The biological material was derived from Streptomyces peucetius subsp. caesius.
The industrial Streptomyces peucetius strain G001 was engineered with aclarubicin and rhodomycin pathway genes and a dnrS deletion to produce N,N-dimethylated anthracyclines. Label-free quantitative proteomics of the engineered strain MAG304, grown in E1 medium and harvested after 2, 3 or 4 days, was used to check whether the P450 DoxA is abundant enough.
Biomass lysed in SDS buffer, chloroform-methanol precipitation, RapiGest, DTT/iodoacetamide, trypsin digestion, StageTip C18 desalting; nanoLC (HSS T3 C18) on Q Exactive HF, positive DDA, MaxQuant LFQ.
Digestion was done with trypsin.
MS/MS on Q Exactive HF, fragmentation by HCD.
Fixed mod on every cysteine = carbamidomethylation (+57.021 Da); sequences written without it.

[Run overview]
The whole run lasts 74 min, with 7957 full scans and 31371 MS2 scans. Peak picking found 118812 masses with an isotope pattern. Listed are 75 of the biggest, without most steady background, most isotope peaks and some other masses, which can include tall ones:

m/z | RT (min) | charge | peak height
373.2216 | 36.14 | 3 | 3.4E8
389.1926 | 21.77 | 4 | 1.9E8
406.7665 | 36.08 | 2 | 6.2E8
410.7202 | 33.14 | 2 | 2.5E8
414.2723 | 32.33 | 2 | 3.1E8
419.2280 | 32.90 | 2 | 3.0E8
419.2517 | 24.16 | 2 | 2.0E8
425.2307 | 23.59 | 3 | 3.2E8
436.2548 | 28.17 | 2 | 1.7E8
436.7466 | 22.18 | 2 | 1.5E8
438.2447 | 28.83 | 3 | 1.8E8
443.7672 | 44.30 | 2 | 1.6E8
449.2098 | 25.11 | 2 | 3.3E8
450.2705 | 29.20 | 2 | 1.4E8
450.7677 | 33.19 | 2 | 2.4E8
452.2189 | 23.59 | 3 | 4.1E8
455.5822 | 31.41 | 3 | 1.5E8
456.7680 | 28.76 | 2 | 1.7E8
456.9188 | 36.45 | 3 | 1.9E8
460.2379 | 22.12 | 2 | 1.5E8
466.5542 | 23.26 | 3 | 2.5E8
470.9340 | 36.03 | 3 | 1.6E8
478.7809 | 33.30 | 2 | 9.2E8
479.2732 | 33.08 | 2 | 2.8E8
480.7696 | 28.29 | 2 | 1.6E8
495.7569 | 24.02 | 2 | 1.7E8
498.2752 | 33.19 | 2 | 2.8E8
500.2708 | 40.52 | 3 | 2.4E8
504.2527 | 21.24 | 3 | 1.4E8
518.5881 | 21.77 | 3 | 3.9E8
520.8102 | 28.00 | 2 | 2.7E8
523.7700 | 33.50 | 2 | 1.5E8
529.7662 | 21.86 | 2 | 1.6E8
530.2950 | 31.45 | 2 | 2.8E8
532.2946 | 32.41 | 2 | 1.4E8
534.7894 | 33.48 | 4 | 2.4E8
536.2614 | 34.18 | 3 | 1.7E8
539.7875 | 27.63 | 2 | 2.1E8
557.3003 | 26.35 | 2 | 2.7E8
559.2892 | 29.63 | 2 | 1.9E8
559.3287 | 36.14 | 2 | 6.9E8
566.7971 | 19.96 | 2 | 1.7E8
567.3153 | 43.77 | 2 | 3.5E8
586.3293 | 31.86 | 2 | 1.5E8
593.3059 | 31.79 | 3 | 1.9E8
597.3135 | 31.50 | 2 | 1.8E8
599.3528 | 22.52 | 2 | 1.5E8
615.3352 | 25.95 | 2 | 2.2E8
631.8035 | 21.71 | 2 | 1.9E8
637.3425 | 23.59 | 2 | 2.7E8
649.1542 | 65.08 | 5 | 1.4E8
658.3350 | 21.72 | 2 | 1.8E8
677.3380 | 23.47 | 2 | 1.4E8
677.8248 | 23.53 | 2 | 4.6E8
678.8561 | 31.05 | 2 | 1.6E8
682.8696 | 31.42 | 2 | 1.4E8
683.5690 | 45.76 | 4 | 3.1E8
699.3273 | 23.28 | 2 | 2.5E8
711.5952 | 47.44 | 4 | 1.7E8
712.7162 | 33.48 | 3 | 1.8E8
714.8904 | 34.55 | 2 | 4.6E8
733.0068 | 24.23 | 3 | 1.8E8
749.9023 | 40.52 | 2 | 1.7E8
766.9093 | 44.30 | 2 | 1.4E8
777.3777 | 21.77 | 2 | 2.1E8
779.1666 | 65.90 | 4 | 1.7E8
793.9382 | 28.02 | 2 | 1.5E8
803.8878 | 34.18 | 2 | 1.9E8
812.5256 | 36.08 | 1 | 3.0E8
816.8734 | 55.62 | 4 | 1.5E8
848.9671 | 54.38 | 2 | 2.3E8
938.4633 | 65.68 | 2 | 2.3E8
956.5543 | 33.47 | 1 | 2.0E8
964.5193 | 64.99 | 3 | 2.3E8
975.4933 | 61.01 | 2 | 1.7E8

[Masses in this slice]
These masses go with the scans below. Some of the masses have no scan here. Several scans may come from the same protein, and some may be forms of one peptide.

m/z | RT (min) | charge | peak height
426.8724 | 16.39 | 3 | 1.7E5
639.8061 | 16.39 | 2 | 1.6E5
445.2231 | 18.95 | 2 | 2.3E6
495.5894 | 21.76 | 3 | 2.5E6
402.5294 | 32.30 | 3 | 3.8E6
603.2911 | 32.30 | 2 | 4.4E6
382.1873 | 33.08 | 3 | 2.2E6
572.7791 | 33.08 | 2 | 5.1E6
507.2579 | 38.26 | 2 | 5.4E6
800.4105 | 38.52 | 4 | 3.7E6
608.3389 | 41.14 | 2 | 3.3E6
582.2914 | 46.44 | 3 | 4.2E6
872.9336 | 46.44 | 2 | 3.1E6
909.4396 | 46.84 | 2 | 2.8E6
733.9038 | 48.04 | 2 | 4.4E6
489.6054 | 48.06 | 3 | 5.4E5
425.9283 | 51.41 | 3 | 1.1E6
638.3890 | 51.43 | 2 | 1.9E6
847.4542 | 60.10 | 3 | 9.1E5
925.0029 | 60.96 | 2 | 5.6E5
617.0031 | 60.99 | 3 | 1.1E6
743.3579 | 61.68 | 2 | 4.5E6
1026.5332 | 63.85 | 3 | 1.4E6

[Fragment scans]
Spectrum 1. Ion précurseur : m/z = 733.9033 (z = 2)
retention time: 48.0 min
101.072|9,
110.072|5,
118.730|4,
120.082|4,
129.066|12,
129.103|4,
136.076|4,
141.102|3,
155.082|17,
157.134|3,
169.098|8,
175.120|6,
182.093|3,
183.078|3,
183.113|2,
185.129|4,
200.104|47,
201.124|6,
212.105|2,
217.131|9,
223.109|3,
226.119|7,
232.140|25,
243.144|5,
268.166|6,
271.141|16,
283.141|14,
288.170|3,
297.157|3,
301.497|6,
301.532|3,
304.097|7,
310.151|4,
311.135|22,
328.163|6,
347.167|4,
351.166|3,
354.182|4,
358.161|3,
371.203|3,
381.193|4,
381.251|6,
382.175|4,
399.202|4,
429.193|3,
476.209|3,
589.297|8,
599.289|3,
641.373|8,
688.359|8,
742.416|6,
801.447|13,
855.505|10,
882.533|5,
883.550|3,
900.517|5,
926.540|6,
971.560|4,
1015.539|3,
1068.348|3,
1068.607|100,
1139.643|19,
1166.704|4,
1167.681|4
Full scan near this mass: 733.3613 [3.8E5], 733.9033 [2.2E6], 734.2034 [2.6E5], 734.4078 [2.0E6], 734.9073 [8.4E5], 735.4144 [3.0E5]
Identified fragments: 175.120 (y1+); 232.140 (y2+); 347.167 (y3+); 476.209 (y4+); 589.297 (y5+); 688.359 (y6+); 801.447 (y7+); 900.517 (y8+); 971.560 (y9+); 1068.607 (y10+); 1139.643 (y11+); 129.066 (b2+); 200.104 (b3+); 328.163 (b4+); 399.202 (b5+); 182.093 (b3-H2O+); 310.151 (b4-H2O+); 311.135 (b4-NH3+); 381.193 (b5-H2O+); 382.175 (b5-NH3+); 101.072 (a2+); 371.203 (a5+); 141.102 (internal-AP-CO); 169.098 (internal-AP); 268.166 (internal-PAV); 271.141 (internal-AAQ); 297.157 (internal-QAP); 358.161 (internal-LED); 381.251 (internal-PAVL)
Ranking:
1) GAAQAPAVLVLEDGR [secure, 99%]
Protein: Carbamoyl phosphate synthase small chain (carA, A0ABY6I2T5)

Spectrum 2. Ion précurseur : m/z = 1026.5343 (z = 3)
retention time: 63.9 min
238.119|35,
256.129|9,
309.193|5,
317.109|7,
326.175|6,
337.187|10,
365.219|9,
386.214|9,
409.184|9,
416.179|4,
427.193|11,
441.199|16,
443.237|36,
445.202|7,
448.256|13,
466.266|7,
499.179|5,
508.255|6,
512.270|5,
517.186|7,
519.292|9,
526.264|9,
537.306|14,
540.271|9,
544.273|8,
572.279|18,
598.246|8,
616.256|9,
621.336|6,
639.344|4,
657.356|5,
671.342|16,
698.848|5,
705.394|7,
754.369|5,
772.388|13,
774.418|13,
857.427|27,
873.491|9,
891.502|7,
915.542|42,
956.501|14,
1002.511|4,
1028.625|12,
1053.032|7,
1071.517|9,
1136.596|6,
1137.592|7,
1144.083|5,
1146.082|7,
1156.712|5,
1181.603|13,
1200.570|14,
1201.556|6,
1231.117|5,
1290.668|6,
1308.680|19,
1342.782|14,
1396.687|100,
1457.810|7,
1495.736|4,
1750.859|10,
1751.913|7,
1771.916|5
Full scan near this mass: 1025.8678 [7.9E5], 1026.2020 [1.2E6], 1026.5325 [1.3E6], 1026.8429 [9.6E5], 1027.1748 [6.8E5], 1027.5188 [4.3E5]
Identified fragments: nothing assigned
Ranking: unidentified

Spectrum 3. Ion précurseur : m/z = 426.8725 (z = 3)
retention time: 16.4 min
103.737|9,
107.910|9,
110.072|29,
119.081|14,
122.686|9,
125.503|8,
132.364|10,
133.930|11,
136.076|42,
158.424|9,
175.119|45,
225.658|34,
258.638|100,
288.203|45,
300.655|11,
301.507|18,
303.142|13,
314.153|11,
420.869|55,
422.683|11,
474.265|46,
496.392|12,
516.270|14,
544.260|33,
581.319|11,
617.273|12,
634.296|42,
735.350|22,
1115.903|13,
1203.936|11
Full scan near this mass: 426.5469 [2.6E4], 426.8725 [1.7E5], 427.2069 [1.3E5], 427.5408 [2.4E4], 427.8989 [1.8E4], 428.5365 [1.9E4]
Identified fragments: 175.119 (y1+); 288.203 (y2+); 474.265 (y4+); 634.296 (y5+); 735.350 (y6+); 544.260 (b4+); 617.273 (y5-NH3+); 303.142 (b2-NH3+); 314.153 (b5-H2O++); 422.683 (b7-H2O++); 516.270 (a4+); 420.869 (parent-H2O+++); 110.072 (Imm-H); 136.076 (Imm-Y)
Ranking:
1) YRSHTCGELR [secure, 99%]
Protein: Aspartate--tRNA ligase (aspS, A0ABY6I8N6)

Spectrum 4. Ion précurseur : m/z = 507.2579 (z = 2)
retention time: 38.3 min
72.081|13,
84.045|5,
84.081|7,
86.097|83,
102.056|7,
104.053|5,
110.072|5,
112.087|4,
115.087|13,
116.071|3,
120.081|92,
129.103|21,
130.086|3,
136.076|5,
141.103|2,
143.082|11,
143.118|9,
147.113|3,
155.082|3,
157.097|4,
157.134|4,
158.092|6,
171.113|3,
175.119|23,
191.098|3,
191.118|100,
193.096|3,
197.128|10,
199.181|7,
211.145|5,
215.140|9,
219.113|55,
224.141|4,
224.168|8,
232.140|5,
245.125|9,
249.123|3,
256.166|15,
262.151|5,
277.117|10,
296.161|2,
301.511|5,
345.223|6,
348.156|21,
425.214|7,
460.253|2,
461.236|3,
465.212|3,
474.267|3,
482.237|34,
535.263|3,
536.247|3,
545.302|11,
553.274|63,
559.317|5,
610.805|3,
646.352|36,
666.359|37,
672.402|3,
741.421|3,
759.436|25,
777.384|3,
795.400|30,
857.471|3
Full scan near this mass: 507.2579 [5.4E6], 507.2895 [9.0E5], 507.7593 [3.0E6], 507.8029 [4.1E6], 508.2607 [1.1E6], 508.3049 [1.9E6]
Identified fragments: 175.119 (y1+); 262.151 (y2+); 425.214 (y3+); 482.237 (y4+); 553.274 (y5+); 666.359 (y6+); 795.400 (y7+); 219.113 (b2+); 348.156 (b3+); 461.236 (b4+); 158.092 (y1-NH3+); 245.125 (y2-NH3+); 465.212 (y4-NH3+); 535.263 (y5-H2O+); 536.247 (y5-NH3+); 777.384 (y7-H2O+); 191.118 (a2+); 249.123 (internal-FE-CO); 277.117 (internal-FE); 84.045 (Imm-E-H2O); 86.097 (Imm-L/I); 102.056 (Imm-E); 112.087 (Imm-R-NH3); 120.081 (Imm-F); 136.076 (Imm-Y)
Ranking:
1) AFEIAGYSR [secure, 99%]
Protein: Aspartate--tRNA ligase (aspS, A0ABY6I8N6)
Another precursor seems to contribute: AAILTAEGIR (2+), giving 143.082 (b2+); 256.166 (b3+); 345.223 (y3+); 474.267 (y4+); 545.302 (y5+); 646.352 (y6+); 759.436 (y7+)

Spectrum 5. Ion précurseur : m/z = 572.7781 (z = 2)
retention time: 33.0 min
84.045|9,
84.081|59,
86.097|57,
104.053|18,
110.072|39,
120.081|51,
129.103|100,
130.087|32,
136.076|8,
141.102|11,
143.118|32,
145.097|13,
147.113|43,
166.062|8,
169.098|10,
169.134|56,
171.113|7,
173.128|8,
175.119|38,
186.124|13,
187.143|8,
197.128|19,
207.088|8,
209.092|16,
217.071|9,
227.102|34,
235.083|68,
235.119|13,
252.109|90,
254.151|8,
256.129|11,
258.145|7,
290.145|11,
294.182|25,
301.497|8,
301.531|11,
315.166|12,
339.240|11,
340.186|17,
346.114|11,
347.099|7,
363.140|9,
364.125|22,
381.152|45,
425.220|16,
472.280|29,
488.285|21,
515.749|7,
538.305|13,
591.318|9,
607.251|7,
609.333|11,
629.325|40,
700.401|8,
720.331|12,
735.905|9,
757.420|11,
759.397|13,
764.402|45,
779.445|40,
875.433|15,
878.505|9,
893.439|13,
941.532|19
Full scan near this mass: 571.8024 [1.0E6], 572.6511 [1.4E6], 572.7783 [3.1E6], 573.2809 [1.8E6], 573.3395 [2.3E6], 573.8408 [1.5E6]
Identified fragments: 147.113 (y1+); 294.182 (y2+); 425.220 (y3+); 538.305 (y4+); 764.402 (y6+); 893.439 (y7+); 252.109 (b2+); 381.152 (b3+); 607.251 (b5+); 720.331 (b6+); 129.103 (y1-H2O+); 130.087 (y1-NH3+); 875.433 (y7-H2O+); 235.083 (b2-NH3+); 363.140 (b3-H2O+); 364.125 (b3-NH3+); 209.092 (internal-EP-H2O); 227.102 (internal-EP); 340.186 (internal-PEI); 84.045 (Imm-E-H2O); 84.081 (Imm-K-NH3); 86.097 (Imm-L/I); 104.053 (Imm-M); 110.072 (Imm-H); 120.081 (Imm-F)
Ranking:
1) NHEPEIMFK [secure, 99%]
Protein: Aspartate--tRNA ligase (aspS, A0ABY6I8N6)

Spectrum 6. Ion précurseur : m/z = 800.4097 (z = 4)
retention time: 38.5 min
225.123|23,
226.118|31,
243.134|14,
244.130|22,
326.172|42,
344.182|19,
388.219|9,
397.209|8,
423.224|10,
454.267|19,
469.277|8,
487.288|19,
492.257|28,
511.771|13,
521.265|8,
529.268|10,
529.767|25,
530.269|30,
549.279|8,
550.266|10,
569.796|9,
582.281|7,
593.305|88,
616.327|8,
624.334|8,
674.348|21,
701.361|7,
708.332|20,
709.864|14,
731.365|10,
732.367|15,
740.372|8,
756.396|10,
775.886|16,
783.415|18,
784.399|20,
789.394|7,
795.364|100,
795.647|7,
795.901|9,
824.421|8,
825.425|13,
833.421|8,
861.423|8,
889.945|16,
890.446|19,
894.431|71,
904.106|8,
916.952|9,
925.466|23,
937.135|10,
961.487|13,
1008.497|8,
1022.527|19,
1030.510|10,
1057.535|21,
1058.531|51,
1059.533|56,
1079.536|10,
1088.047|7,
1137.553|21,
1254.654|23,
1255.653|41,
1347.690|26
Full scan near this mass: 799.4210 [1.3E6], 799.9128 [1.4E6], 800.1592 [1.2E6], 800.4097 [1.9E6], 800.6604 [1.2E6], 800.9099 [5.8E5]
Identified fragments: 492.257 (y4+); 593.305 (y5+); 708.332 (y6+); 795.364 (y7+); 894.431 (y8+); 1022.527 (y9+); 511.771 (y9++); 1137.553 (y10+); 1347.690 (y12+); 674.348 (y12++); 709.864 (y13++); 961.487 (y18++); 904.106 (y25+++); 937.135 (y26+++); 388.219 (b4+); 487.288 (b5+); 616.327 (b6+); 569.796 (b11++); 740.372 (b14++); 775.886 (b15++); 825.425 (b16++); 889.945 (b17++); 925.466 (b18++); 1088.047 (b21++); 701.361 (y13-NH3++); 469.277 (b5-H2O+); 731.365 (b14-H2O++); 916.952 (b18-NH3++); 1079.536 (b21-NH3++); 795.647 (parent-NH3++++); 244.130 (internal-DK); 326.172 (internal-PLD); 397.209 (internal-VEAP); 454.267 (internal-PLDK); 795.901 (parent-NH3++++ isotope); 890.446 (b17++ isotope)
Ranking:
1) TTGKVEVTAHNHGFAVEAPLDKVSDTPYGR with an M+2 precursor [secure, 99%]
Protein: Carbamoyl phosphate synthase small chain (carA, A0ABY6I2T5)

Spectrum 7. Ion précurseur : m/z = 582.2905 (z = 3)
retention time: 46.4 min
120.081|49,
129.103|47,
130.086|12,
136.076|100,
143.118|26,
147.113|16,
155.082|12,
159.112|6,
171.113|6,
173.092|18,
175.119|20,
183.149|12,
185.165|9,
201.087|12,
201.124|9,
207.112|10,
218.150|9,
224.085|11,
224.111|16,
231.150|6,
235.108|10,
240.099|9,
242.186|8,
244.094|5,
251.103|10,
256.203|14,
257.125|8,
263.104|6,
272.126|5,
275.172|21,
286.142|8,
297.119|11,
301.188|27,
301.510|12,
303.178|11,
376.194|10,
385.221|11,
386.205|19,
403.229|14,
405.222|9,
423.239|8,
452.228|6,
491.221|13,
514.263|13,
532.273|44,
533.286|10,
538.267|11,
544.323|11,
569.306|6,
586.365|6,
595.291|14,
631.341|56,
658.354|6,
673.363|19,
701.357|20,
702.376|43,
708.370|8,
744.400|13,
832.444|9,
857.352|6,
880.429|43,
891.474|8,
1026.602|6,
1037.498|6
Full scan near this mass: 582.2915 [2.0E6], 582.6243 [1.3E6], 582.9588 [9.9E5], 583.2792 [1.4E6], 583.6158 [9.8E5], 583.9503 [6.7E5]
Identified fragments: 147.113 (y1+); 218.150 (y2+); 275.172 (y3+); 403.229 (y4+); 532.273 (y5+); 631.341 (y6+); 702.376 (y7+); 1037.498 (y10+); 423.239 (b3+); 538.267 (b4+); 595.291 (b5+); 708.370 (b6+); 880.429 (b8+); 129.103 (y1-H2O+); 130.086 (y1-NH3+); 201.124 (y2-NH3+); 385.221 (y4-H2O+); 386.205 (y4-NH3+); 514.263 (y5-H2O+); 143.118 (internal-GL-CO); 171.113 (internal-GL); 207.112 (internal-YA-CO); 235.108 (internal-YA); 257.125 (internal-QGA); 263.104 (internal-FD); 286.142 (internal-DGL); 120.081 (Imm-F); 136.076 (Imm-Y)
Ranking:
1) KFFDGLGDYAVEQGAK [secure, 99%]
Protein: Aspartate--tRNA ligase (aspS, A0ABY6I8N6)
Another precursor seems to contribute: AEAGGVDAADFAEQLQR (3+), giving 175.119 (y1+); 201.087 (b2+); 272.126 (b3+); 303.178 (y2+); 544.323 (y4+); 673.363 (y5+); 744.400 (y6+); 891.474 (y7+)

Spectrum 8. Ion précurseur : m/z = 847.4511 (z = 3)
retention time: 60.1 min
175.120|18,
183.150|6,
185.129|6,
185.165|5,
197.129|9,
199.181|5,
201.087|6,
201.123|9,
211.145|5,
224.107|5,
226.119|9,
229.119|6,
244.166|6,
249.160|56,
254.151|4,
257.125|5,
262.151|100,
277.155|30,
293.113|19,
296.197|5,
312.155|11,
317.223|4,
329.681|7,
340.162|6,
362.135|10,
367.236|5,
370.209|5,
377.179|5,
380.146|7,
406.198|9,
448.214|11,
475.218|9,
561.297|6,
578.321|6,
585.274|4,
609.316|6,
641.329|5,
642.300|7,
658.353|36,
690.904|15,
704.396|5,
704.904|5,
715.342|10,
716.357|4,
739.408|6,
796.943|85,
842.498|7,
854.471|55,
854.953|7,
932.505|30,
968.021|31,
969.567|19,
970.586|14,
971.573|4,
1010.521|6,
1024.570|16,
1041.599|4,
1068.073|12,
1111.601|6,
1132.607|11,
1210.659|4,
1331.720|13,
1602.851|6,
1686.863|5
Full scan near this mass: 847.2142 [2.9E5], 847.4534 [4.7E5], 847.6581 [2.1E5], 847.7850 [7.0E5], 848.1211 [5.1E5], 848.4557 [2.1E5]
Identified fragments: 175.120 (y1+); 262.151 (y2+); 377.179 (y3+); 448.214 (y4+); 561.297 (y5+); 658.353 (y6+); 329.681 (y6++); 854.471 (y8+); 1024.570 (y10+); 1111.601 (y11+); 690.904 (y13++); 796.943 (y15++); 932.505 (y18++); 968.021 (y19++); 1068.073 (y21++); 1132.607 (y22++); 277.155 (b2+); 406.198 (b3+); 1686.863 (b16+); 641.329 (y6-NH3+); 739.408 (y7-H2O+); 370.209 (y7-H2O++); 475.218 (b4-H2O+); 716.357 (b7-H2O+); 249.160 (a2+); 183.150 (internal-LP-CO); 185.129 (internal-LA); 197.129 (internal-PV); 201.123 (internal-SL); 211.145 (internal-LP); 293.113 (internal-YE); 312.155 (internal-VDP); 362.135 (internal-YES-H2O); 367.236 (internal-GLPV); 380.146 (internal-YES)
Ranking:
1) LYESLAGVDPDRLSGLPVPLADSR [secure, 99%]

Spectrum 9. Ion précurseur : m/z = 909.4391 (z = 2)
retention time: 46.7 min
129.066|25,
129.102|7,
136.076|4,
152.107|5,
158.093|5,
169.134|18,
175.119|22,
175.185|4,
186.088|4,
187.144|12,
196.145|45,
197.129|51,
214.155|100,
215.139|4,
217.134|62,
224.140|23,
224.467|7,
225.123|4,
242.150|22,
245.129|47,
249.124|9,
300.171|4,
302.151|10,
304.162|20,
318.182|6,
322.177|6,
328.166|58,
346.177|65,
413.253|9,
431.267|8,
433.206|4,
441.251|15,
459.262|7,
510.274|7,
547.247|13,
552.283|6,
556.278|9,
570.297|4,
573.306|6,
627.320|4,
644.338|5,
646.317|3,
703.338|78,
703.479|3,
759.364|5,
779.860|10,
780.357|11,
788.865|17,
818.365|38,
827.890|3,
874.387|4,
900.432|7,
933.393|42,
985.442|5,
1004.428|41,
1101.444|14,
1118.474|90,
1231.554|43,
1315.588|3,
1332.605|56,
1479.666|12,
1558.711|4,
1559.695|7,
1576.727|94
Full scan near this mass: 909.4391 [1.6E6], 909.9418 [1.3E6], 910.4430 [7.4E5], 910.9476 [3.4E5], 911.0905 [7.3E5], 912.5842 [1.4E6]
Identified fragments: 175.119 (y1+); 304.162 (y2+); 433.206 (y3+); 547.247 (y4+); 646.317 (y5+); 703.338 (y6+); 818.365 (y7+); 933.393 (y8+); 1004.428 (y9+); 1118.474 (y10+); 1231.554 (y11+); 1332.605 (y12+); 1479.666 (y13+); 1576.727 (y14+); 788.865 (y14++); 242.150 (b2+); 158.093 (y1-NH3+); 1101.444 (y10-NH3+); 1315.588 (y12-NH3+); 1558.711 (y14-H2O+); 1559.695 (y14-NH3+); 779.860 (y14-H2O++); 780.357 (y14-NH3++); 224.140 (b2-H2O+); 225.123 (b2-NH3+); 322.177 (b3-NH3+); 570.297 (b5-NH3+); 214.155 (a2+); 900.432 (parent-H2O++); 186.088 (internal-NA); 187.144 (internal-TI-CO); 197.129 (internal-TI-H2O); 215.139 (internal-TI); 217.134 (internal-PF-CO); 245.129 (internal-PF); 249.124 (internal-FT); 328.166 (internal-PFT-H2O); 346.177 (internal-PFT); 459.262 (internal-IPFT); 573.306 (internal-PFTIN); 644.338 (internal-PFTINA)
Ranking:
1) QIPFTINADDGVNEER [secure, 99%]
Protein: Aspartate--tRNA ligase (aspS, A0ABY6I8N6)

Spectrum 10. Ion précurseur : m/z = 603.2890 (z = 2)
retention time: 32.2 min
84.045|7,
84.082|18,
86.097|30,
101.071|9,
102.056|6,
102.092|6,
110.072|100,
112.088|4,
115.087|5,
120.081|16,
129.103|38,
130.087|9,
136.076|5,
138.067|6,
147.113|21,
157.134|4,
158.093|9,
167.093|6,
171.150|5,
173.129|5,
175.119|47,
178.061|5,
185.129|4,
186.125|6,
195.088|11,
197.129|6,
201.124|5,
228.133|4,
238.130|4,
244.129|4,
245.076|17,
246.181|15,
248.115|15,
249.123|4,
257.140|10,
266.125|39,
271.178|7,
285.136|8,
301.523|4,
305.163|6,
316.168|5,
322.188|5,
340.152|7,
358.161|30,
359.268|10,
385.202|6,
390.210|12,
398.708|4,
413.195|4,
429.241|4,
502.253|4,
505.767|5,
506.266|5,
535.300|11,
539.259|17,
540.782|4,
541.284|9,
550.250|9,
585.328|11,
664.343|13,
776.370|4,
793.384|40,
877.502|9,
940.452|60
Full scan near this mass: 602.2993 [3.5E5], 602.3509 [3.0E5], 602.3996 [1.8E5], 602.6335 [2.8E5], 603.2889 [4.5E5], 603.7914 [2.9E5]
Identified fragments: 175.119 (y1+); 322.188 (y2+); 535.300 (y4+); 664.343 (y5+); 793.384 (y6+); 940.452 (y7+); 539.259 (y8++); 266.125 (b3+); 413.195 (b4+); 158.093 (y1-NH3+); 305.163 (y2-NH3+); 248.115 (b3-H2O+); 101.071 (a2+); 238.130 (a3+); 385.202 (a4+); 167.093 (internal-GH-CO); 195.088 (internal-GH); 257.140 (internal-HF-CO); 285.136 (internal-HF); 84.045 (Imm-E-H2O); 102.056 (Imm-E); 110.072 (Imm-H); 112.088 (Imm-R-NH3); 120.081 (Imm-F)
Ranking:
1) AGHFEENVFR [secure, 99%]
Protein: Aspartate--tRNA ligase (aspS, A0ABY6I8N6)

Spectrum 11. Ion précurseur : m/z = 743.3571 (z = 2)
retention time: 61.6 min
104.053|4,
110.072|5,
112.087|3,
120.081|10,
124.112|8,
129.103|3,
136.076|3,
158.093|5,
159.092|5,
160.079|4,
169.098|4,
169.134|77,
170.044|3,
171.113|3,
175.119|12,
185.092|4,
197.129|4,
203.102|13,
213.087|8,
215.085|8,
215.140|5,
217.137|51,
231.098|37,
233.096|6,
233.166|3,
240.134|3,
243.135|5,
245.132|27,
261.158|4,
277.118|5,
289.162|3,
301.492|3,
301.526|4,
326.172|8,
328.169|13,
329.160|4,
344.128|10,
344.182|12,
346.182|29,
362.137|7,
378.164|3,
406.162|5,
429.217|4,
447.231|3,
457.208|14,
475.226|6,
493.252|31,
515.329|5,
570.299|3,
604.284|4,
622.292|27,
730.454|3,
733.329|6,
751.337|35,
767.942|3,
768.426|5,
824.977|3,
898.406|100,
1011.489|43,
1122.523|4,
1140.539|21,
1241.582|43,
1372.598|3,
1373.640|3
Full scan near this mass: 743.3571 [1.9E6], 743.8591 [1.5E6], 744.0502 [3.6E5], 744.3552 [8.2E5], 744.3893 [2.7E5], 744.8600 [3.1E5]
Identified fragments: 175.119 (y1+); 289.162 (y3+); 493.252 (y5+); 622.292 (y6+); 751.337 (y7+); 898.406 (y8+); 1011.489 (y9+); 1241.582 (y11+); 245.132 (b2+); 346.182 (b3+); 475.226 (b4+); 1140.539 (b9+); 158.093 (y1-NH3+); 329.160 (y4-NH3+); 604.284 (y6-H2O+); 733.329 (y7-H2O+); 328.169 (b3-H2O+); 457.208 (b4-H2O+); 570.299 (b5-H2O+); 1122.523 (b9-H2O+); 217.137 (a2+); 203.102 (internal-TE-CO); 213.087 (internal-TE-H2O); 215.085 (internal-MT-H2O); 215.140 (internal-EL-CO); 231.098 (internal-TE); 233.096 (internal-MT); 233.166 (internal-LF-CO); 243.135 (internal-EL); 261.158 (internal-LF); 277.118 (internal-FE); 326.172 (internal-TEL-H2O); 344.128 (internal-MTE-H2O); 344.182 (internal-TEL); 362.137 (internal-MTE); 406.162 (internal-FEE); 104.053 (Imm-M); 112.087 (Imm-R-NH3); 120.081 (Imm-F)
Ranking:
1) LMTELFEEFGGGR [uncertain, 50%]
2) LMTEIFEEFGGGR [uncertain, 50%]
Protein: Aspartate--tRNA ligase (aspS, A0ABY6I8N6)

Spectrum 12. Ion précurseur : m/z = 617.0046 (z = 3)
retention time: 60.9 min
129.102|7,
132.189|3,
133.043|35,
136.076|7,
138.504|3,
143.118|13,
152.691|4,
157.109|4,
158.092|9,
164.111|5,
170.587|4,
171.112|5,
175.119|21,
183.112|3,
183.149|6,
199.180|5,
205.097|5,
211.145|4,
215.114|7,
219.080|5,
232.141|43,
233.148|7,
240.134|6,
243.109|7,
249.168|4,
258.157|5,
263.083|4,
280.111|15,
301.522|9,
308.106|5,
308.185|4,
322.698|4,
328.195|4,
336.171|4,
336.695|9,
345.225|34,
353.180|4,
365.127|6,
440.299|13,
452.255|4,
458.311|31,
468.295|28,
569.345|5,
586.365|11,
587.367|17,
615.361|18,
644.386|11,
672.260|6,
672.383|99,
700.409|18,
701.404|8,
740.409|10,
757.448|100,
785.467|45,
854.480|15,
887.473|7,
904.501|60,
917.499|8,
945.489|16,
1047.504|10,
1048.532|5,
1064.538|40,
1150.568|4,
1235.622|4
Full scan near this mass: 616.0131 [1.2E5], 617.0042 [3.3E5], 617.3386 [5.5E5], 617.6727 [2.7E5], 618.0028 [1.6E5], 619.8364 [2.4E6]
Identified fragments: 175.119 (y1+); 232.141 (y2+); 345.225 (y3+); 458.311 (y4+); 586.365 (y5+); 700.409 (y6+); 904.501 (y8+); 1064.538 (y9+); 258.157 (b2+); 468.295 (b4+); 615.361 (b5+); 308.185 (b5++); 672.383 (b6+); 336.695 (b6++); 785.467 (b7+); 945.489 (b8+); 157.109 (y1-H2O+); 158.092 (y1-NH3+); 215.114 (y2-NH3+); 328.195 (y3-NH3+); 440.299 (y4-H2O+); 569.345 (y5-NH3+); 740.409 (y7-NH3+); 887.473 (y8-NH3+); 1047.504 (y9-NH3+); 587.367 (a5+); 644.386 (a6+); 917.499 (a8+); 143.118 (internal-GI-CO); 171.112 (internal-GI); 183.149 (internal-PL-CO); 205.097 (internal-FG); 211.145 (internal-PL); 243.109 (internal-NQ); 280.111 (internal-CF-CO); 308.106 (internal-CF); 365.127 (internal-CFG); 133.043 (Imm-C(cam))
Ranking:
1) RTPLFGICFGNQLLGR [secure, 99%]
Protein: Carbamoyl phosphate synthase small chain (carA, A0ABY6I2T5)

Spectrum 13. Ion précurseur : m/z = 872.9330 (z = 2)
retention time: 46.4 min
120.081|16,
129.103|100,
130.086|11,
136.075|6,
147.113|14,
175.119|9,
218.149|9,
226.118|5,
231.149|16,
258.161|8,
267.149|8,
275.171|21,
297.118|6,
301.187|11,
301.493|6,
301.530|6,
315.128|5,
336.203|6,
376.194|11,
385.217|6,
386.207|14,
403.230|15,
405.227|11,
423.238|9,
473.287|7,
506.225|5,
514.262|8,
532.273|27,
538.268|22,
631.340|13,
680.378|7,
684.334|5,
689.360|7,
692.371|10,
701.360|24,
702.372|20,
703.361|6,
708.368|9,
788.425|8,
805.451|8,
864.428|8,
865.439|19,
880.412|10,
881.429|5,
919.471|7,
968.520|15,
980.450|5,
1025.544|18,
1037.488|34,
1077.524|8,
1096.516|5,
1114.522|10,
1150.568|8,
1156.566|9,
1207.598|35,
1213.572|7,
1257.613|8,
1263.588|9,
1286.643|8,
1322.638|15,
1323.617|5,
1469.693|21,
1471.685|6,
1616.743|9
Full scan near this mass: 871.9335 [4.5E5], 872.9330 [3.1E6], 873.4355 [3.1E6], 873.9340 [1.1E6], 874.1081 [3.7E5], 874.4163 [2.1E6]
Same neutral mass as scan 7, at another charge and at about the same time. The peaks in common include that scan's y1+, y2+, y3+, y4+, y5+, y6+, y7+ and y10+.
Identified fragments: 147.113 (y1+); 218.149 (y2+); 275.171 (y3+); 403.230 (y4+); 532.273 (y5+); 631.340 (y6+); 702.372 (y7+); 865.439 (y8+); 980.450 (y9+); 1037.488 (y10+); 1150.568 (y11+); 1207.598 (y12+); 1322.638 (y13+); 1469.693 (y14+); 1616.743 (y15+); 423.238 (b3+); 538.268 (b4+); 708.368 (b6+); 880.412 (b8+); 1114.522 (b10+); 1213.572 (b11+); 129.103 (y1-H2O+); 130.086 (y1-NH3+); 385.217 (y4-H2O+); 386.207 (y4-NH3+); 514.262 (y5-H2O+); 258.161 (b2-H2O+); 405.227 (b3-H2O+); 1096.516 (b10-H2O+); 680.378 (a6+); 864.428 (parent-NH3++); 297.118 (internal-EQG-H2O); 315.128 (internal-EQG); 120.081 (Imm-F); 136.075 (Imm-Y)
Ranking:
1) KFFDGLGDYAVEQGAK [secure, 99%]
Protein: Aspartate--tRNA ligase (aspS, A0ABY6I8N6)

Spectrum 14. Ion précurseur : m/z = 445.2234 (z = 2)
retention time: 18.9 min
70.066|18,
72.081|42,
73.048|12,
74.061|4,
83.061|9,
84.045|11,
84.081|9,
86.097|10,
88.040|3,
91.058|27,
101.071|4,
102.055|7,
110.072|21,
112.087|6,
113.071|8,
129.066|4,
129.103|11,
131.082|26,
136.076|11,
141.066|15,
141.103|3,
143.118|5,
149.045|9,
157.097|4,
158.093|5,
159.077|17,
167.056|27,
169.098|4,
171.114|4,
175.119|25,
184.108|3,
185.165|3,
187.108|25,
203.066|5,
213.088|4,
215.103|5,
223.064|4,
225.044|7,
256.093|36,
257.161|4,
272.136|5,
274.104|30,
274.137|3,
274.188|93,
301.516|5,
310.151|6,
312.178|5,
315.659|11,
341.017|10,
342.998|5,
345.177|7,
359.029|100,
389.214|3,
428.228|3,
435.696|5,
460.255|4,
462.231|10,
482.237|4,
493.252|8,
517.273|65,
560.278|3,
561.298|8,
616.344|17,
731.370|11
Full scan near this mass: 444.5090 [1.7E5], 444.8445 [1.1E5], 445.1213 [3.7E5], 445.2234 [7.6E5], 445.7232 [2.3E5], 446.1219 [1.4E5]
Identified fragments: 175.119 (y1+); 274.188 (y2+); 389.214 (y3+); 460.255 (y4+); 517.273 (y5+); 616.344 (y6+); 731.370 (y7+); 159.077 (b2+); 274.104 (b3+); 158.093 (y1-NH3+); 257.161 (y2-NH3+); 141.066 (b2-H2O+); 256.093 (b3-H2O+); 131.082 (a2+); 101.071 (internal-GA-CO); 129.066 (internal-GA); 129.103 (internal-VG-CO); 157.097 (internal-VG); 187.108 (internal-DV-CO); 203.066 (internal-SD); 215.103 (internal-DV); 72.081 (Imm-V); 88.040 (Imm-D); 112.087 (Imm-R-NH3)
Ranking:
1) ASDVGADVR [secure, 99%]
Protein: Aspartate--tRNA ligase (aspS, A0ABY6I8N6)

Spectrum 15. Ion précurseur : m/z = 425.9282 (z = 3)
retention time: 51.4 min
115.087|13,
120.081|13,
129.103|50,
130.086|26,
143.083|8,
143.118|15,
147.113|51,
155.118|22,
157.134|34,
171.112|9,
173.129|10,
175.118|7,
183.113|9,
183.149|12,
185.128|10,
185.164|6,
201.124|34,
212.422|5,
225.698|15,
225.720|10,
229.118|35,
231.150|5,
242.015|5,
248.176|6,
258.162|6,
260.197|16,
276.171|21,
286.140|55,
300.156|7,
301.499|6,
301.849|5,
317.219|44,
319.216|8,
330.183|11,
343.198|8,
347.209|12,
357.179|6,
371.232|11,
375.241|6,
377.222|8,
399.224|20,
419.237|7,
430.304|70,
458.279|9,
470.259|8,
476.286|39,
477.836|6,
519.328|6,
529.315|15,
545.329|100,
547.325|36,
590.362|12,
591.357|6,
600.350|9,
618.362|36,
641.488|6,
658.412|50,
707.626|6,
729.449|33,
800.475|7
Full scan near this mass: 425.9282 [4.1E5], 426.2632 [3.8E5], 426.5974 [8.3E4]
Identified fragments: 147.113 (y1+); 260.197 (y2+); 317.219 (y3+); 430.304 (y4+); 545.329 (y5+); 658.412 (y6+); 729.449 (y7+); 276.171 (b2+); 377.222 (b3+); 476.286 (b4+); 547.325 (b5+); 618.362 (b6+); 129.103 (y1-H2O+); 130.086 (y1-NH3+); 258.162 (b2-H2O+); 458.279 (b4-H2O+); 529.315 (b5-H2O+); 600.350 (b6-H2O+); 248.176 (a2+); 519.328 (a5+); 590.362 (a6+); 115.087 (internal-AA-CO); 143.083 (internal-AA); 143.118 (internal-VA-CO); 157.134 (internal-AL-CO); 171.112 (internal-VA); 173.129 (internal-TV-CO); 183.113 (internal-TV-H2O); 185.128 (internal-AL); 201.124 (internal-TV); 229.118 (internal-LD); 286.140 (internal-DLG); 300.156 (internal-ALD); 343.198 (internal-TVAA); 399.224 (internal-LDLG); 120.081 (Imm-F)
Ranking:
1) KFTVAALDLGIK [secure, 99%]
Protein: Carbamoyl phosphate synthase small chain (carA, A0ABY6I2T5)

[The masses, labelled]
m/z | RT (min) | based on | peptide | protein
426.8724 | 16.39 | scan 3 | YRSHTCGELR | aspS
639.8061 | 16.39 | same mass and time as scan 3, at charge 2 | YRSHTCGELR | aspS
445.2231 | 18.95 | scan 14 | ASDVGADVR | aspS
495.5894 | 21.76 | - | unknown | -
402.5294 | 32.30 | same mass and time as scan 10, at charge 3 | AGHFEENVFR | aspS
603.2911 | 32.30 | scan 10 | AGHFEENVFR | aspS
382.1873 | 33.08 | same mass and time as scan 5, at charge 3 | NHEPEIMFK | aspS
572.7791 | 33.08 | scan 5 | NHEPEIMFK | aspS
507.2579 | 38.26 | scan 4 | AFEIAGYSR | aspS
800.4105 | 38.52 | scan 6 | TTGKVEVTAHNHGFAVEAPLDKVSDTPYGR with an M+2 precursor | carA
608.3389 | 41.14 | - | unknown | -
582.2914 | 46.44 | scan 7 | KFFDGLGDYAVEQGAK | aspS
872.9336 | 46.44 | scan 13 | KFFDGLGDYAVEQGAK | aspS
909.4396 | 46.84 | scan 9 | QIPFTINADDGVNEER | aspS
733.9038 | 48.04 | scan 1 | GAAQAPAVLVLEDGR | carA
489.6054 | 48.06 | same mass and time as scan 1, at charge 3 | GAAQAPAVLVLEDGR | carA
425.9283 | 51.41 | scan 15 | KFTVAALDLGIK | carA
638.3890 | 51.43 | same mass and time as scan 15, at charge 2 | KFTVAALDLGIK | carA
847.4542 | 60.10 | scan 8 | LYESLAGVDPDRLSGLPVPLADSR | -
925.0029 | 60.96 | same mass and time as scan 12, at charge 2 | RTPLFGICFGNQLLGR | carA
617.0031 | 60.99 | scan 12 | RTPLFGICFGNQLLGR | carA
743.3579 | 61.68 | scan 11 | LMTELFEEFGGGR (I or L uncertain) | aspS
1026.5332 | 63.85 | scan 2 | unknown | -

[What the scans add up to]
- Scans 1, 6, 12 and 15: 4 peptides of Carbamoyl phosphate synthase small chain (carA, A0ABY6I2T5). These scans cover residues 7-21, 186-197, 255-270 and 294-323 of its 378 residues.
- Scans 3, 4, 5, 7, 9, 10, 11, 13 and 14: 8 peptides of Aspartate--tRNA ligase (aspS, A0ABY6I8N6). These scans cover residues 4-22, 109-124, 256-268, 333-348, 414-423 and 488-505 of its 590 residues.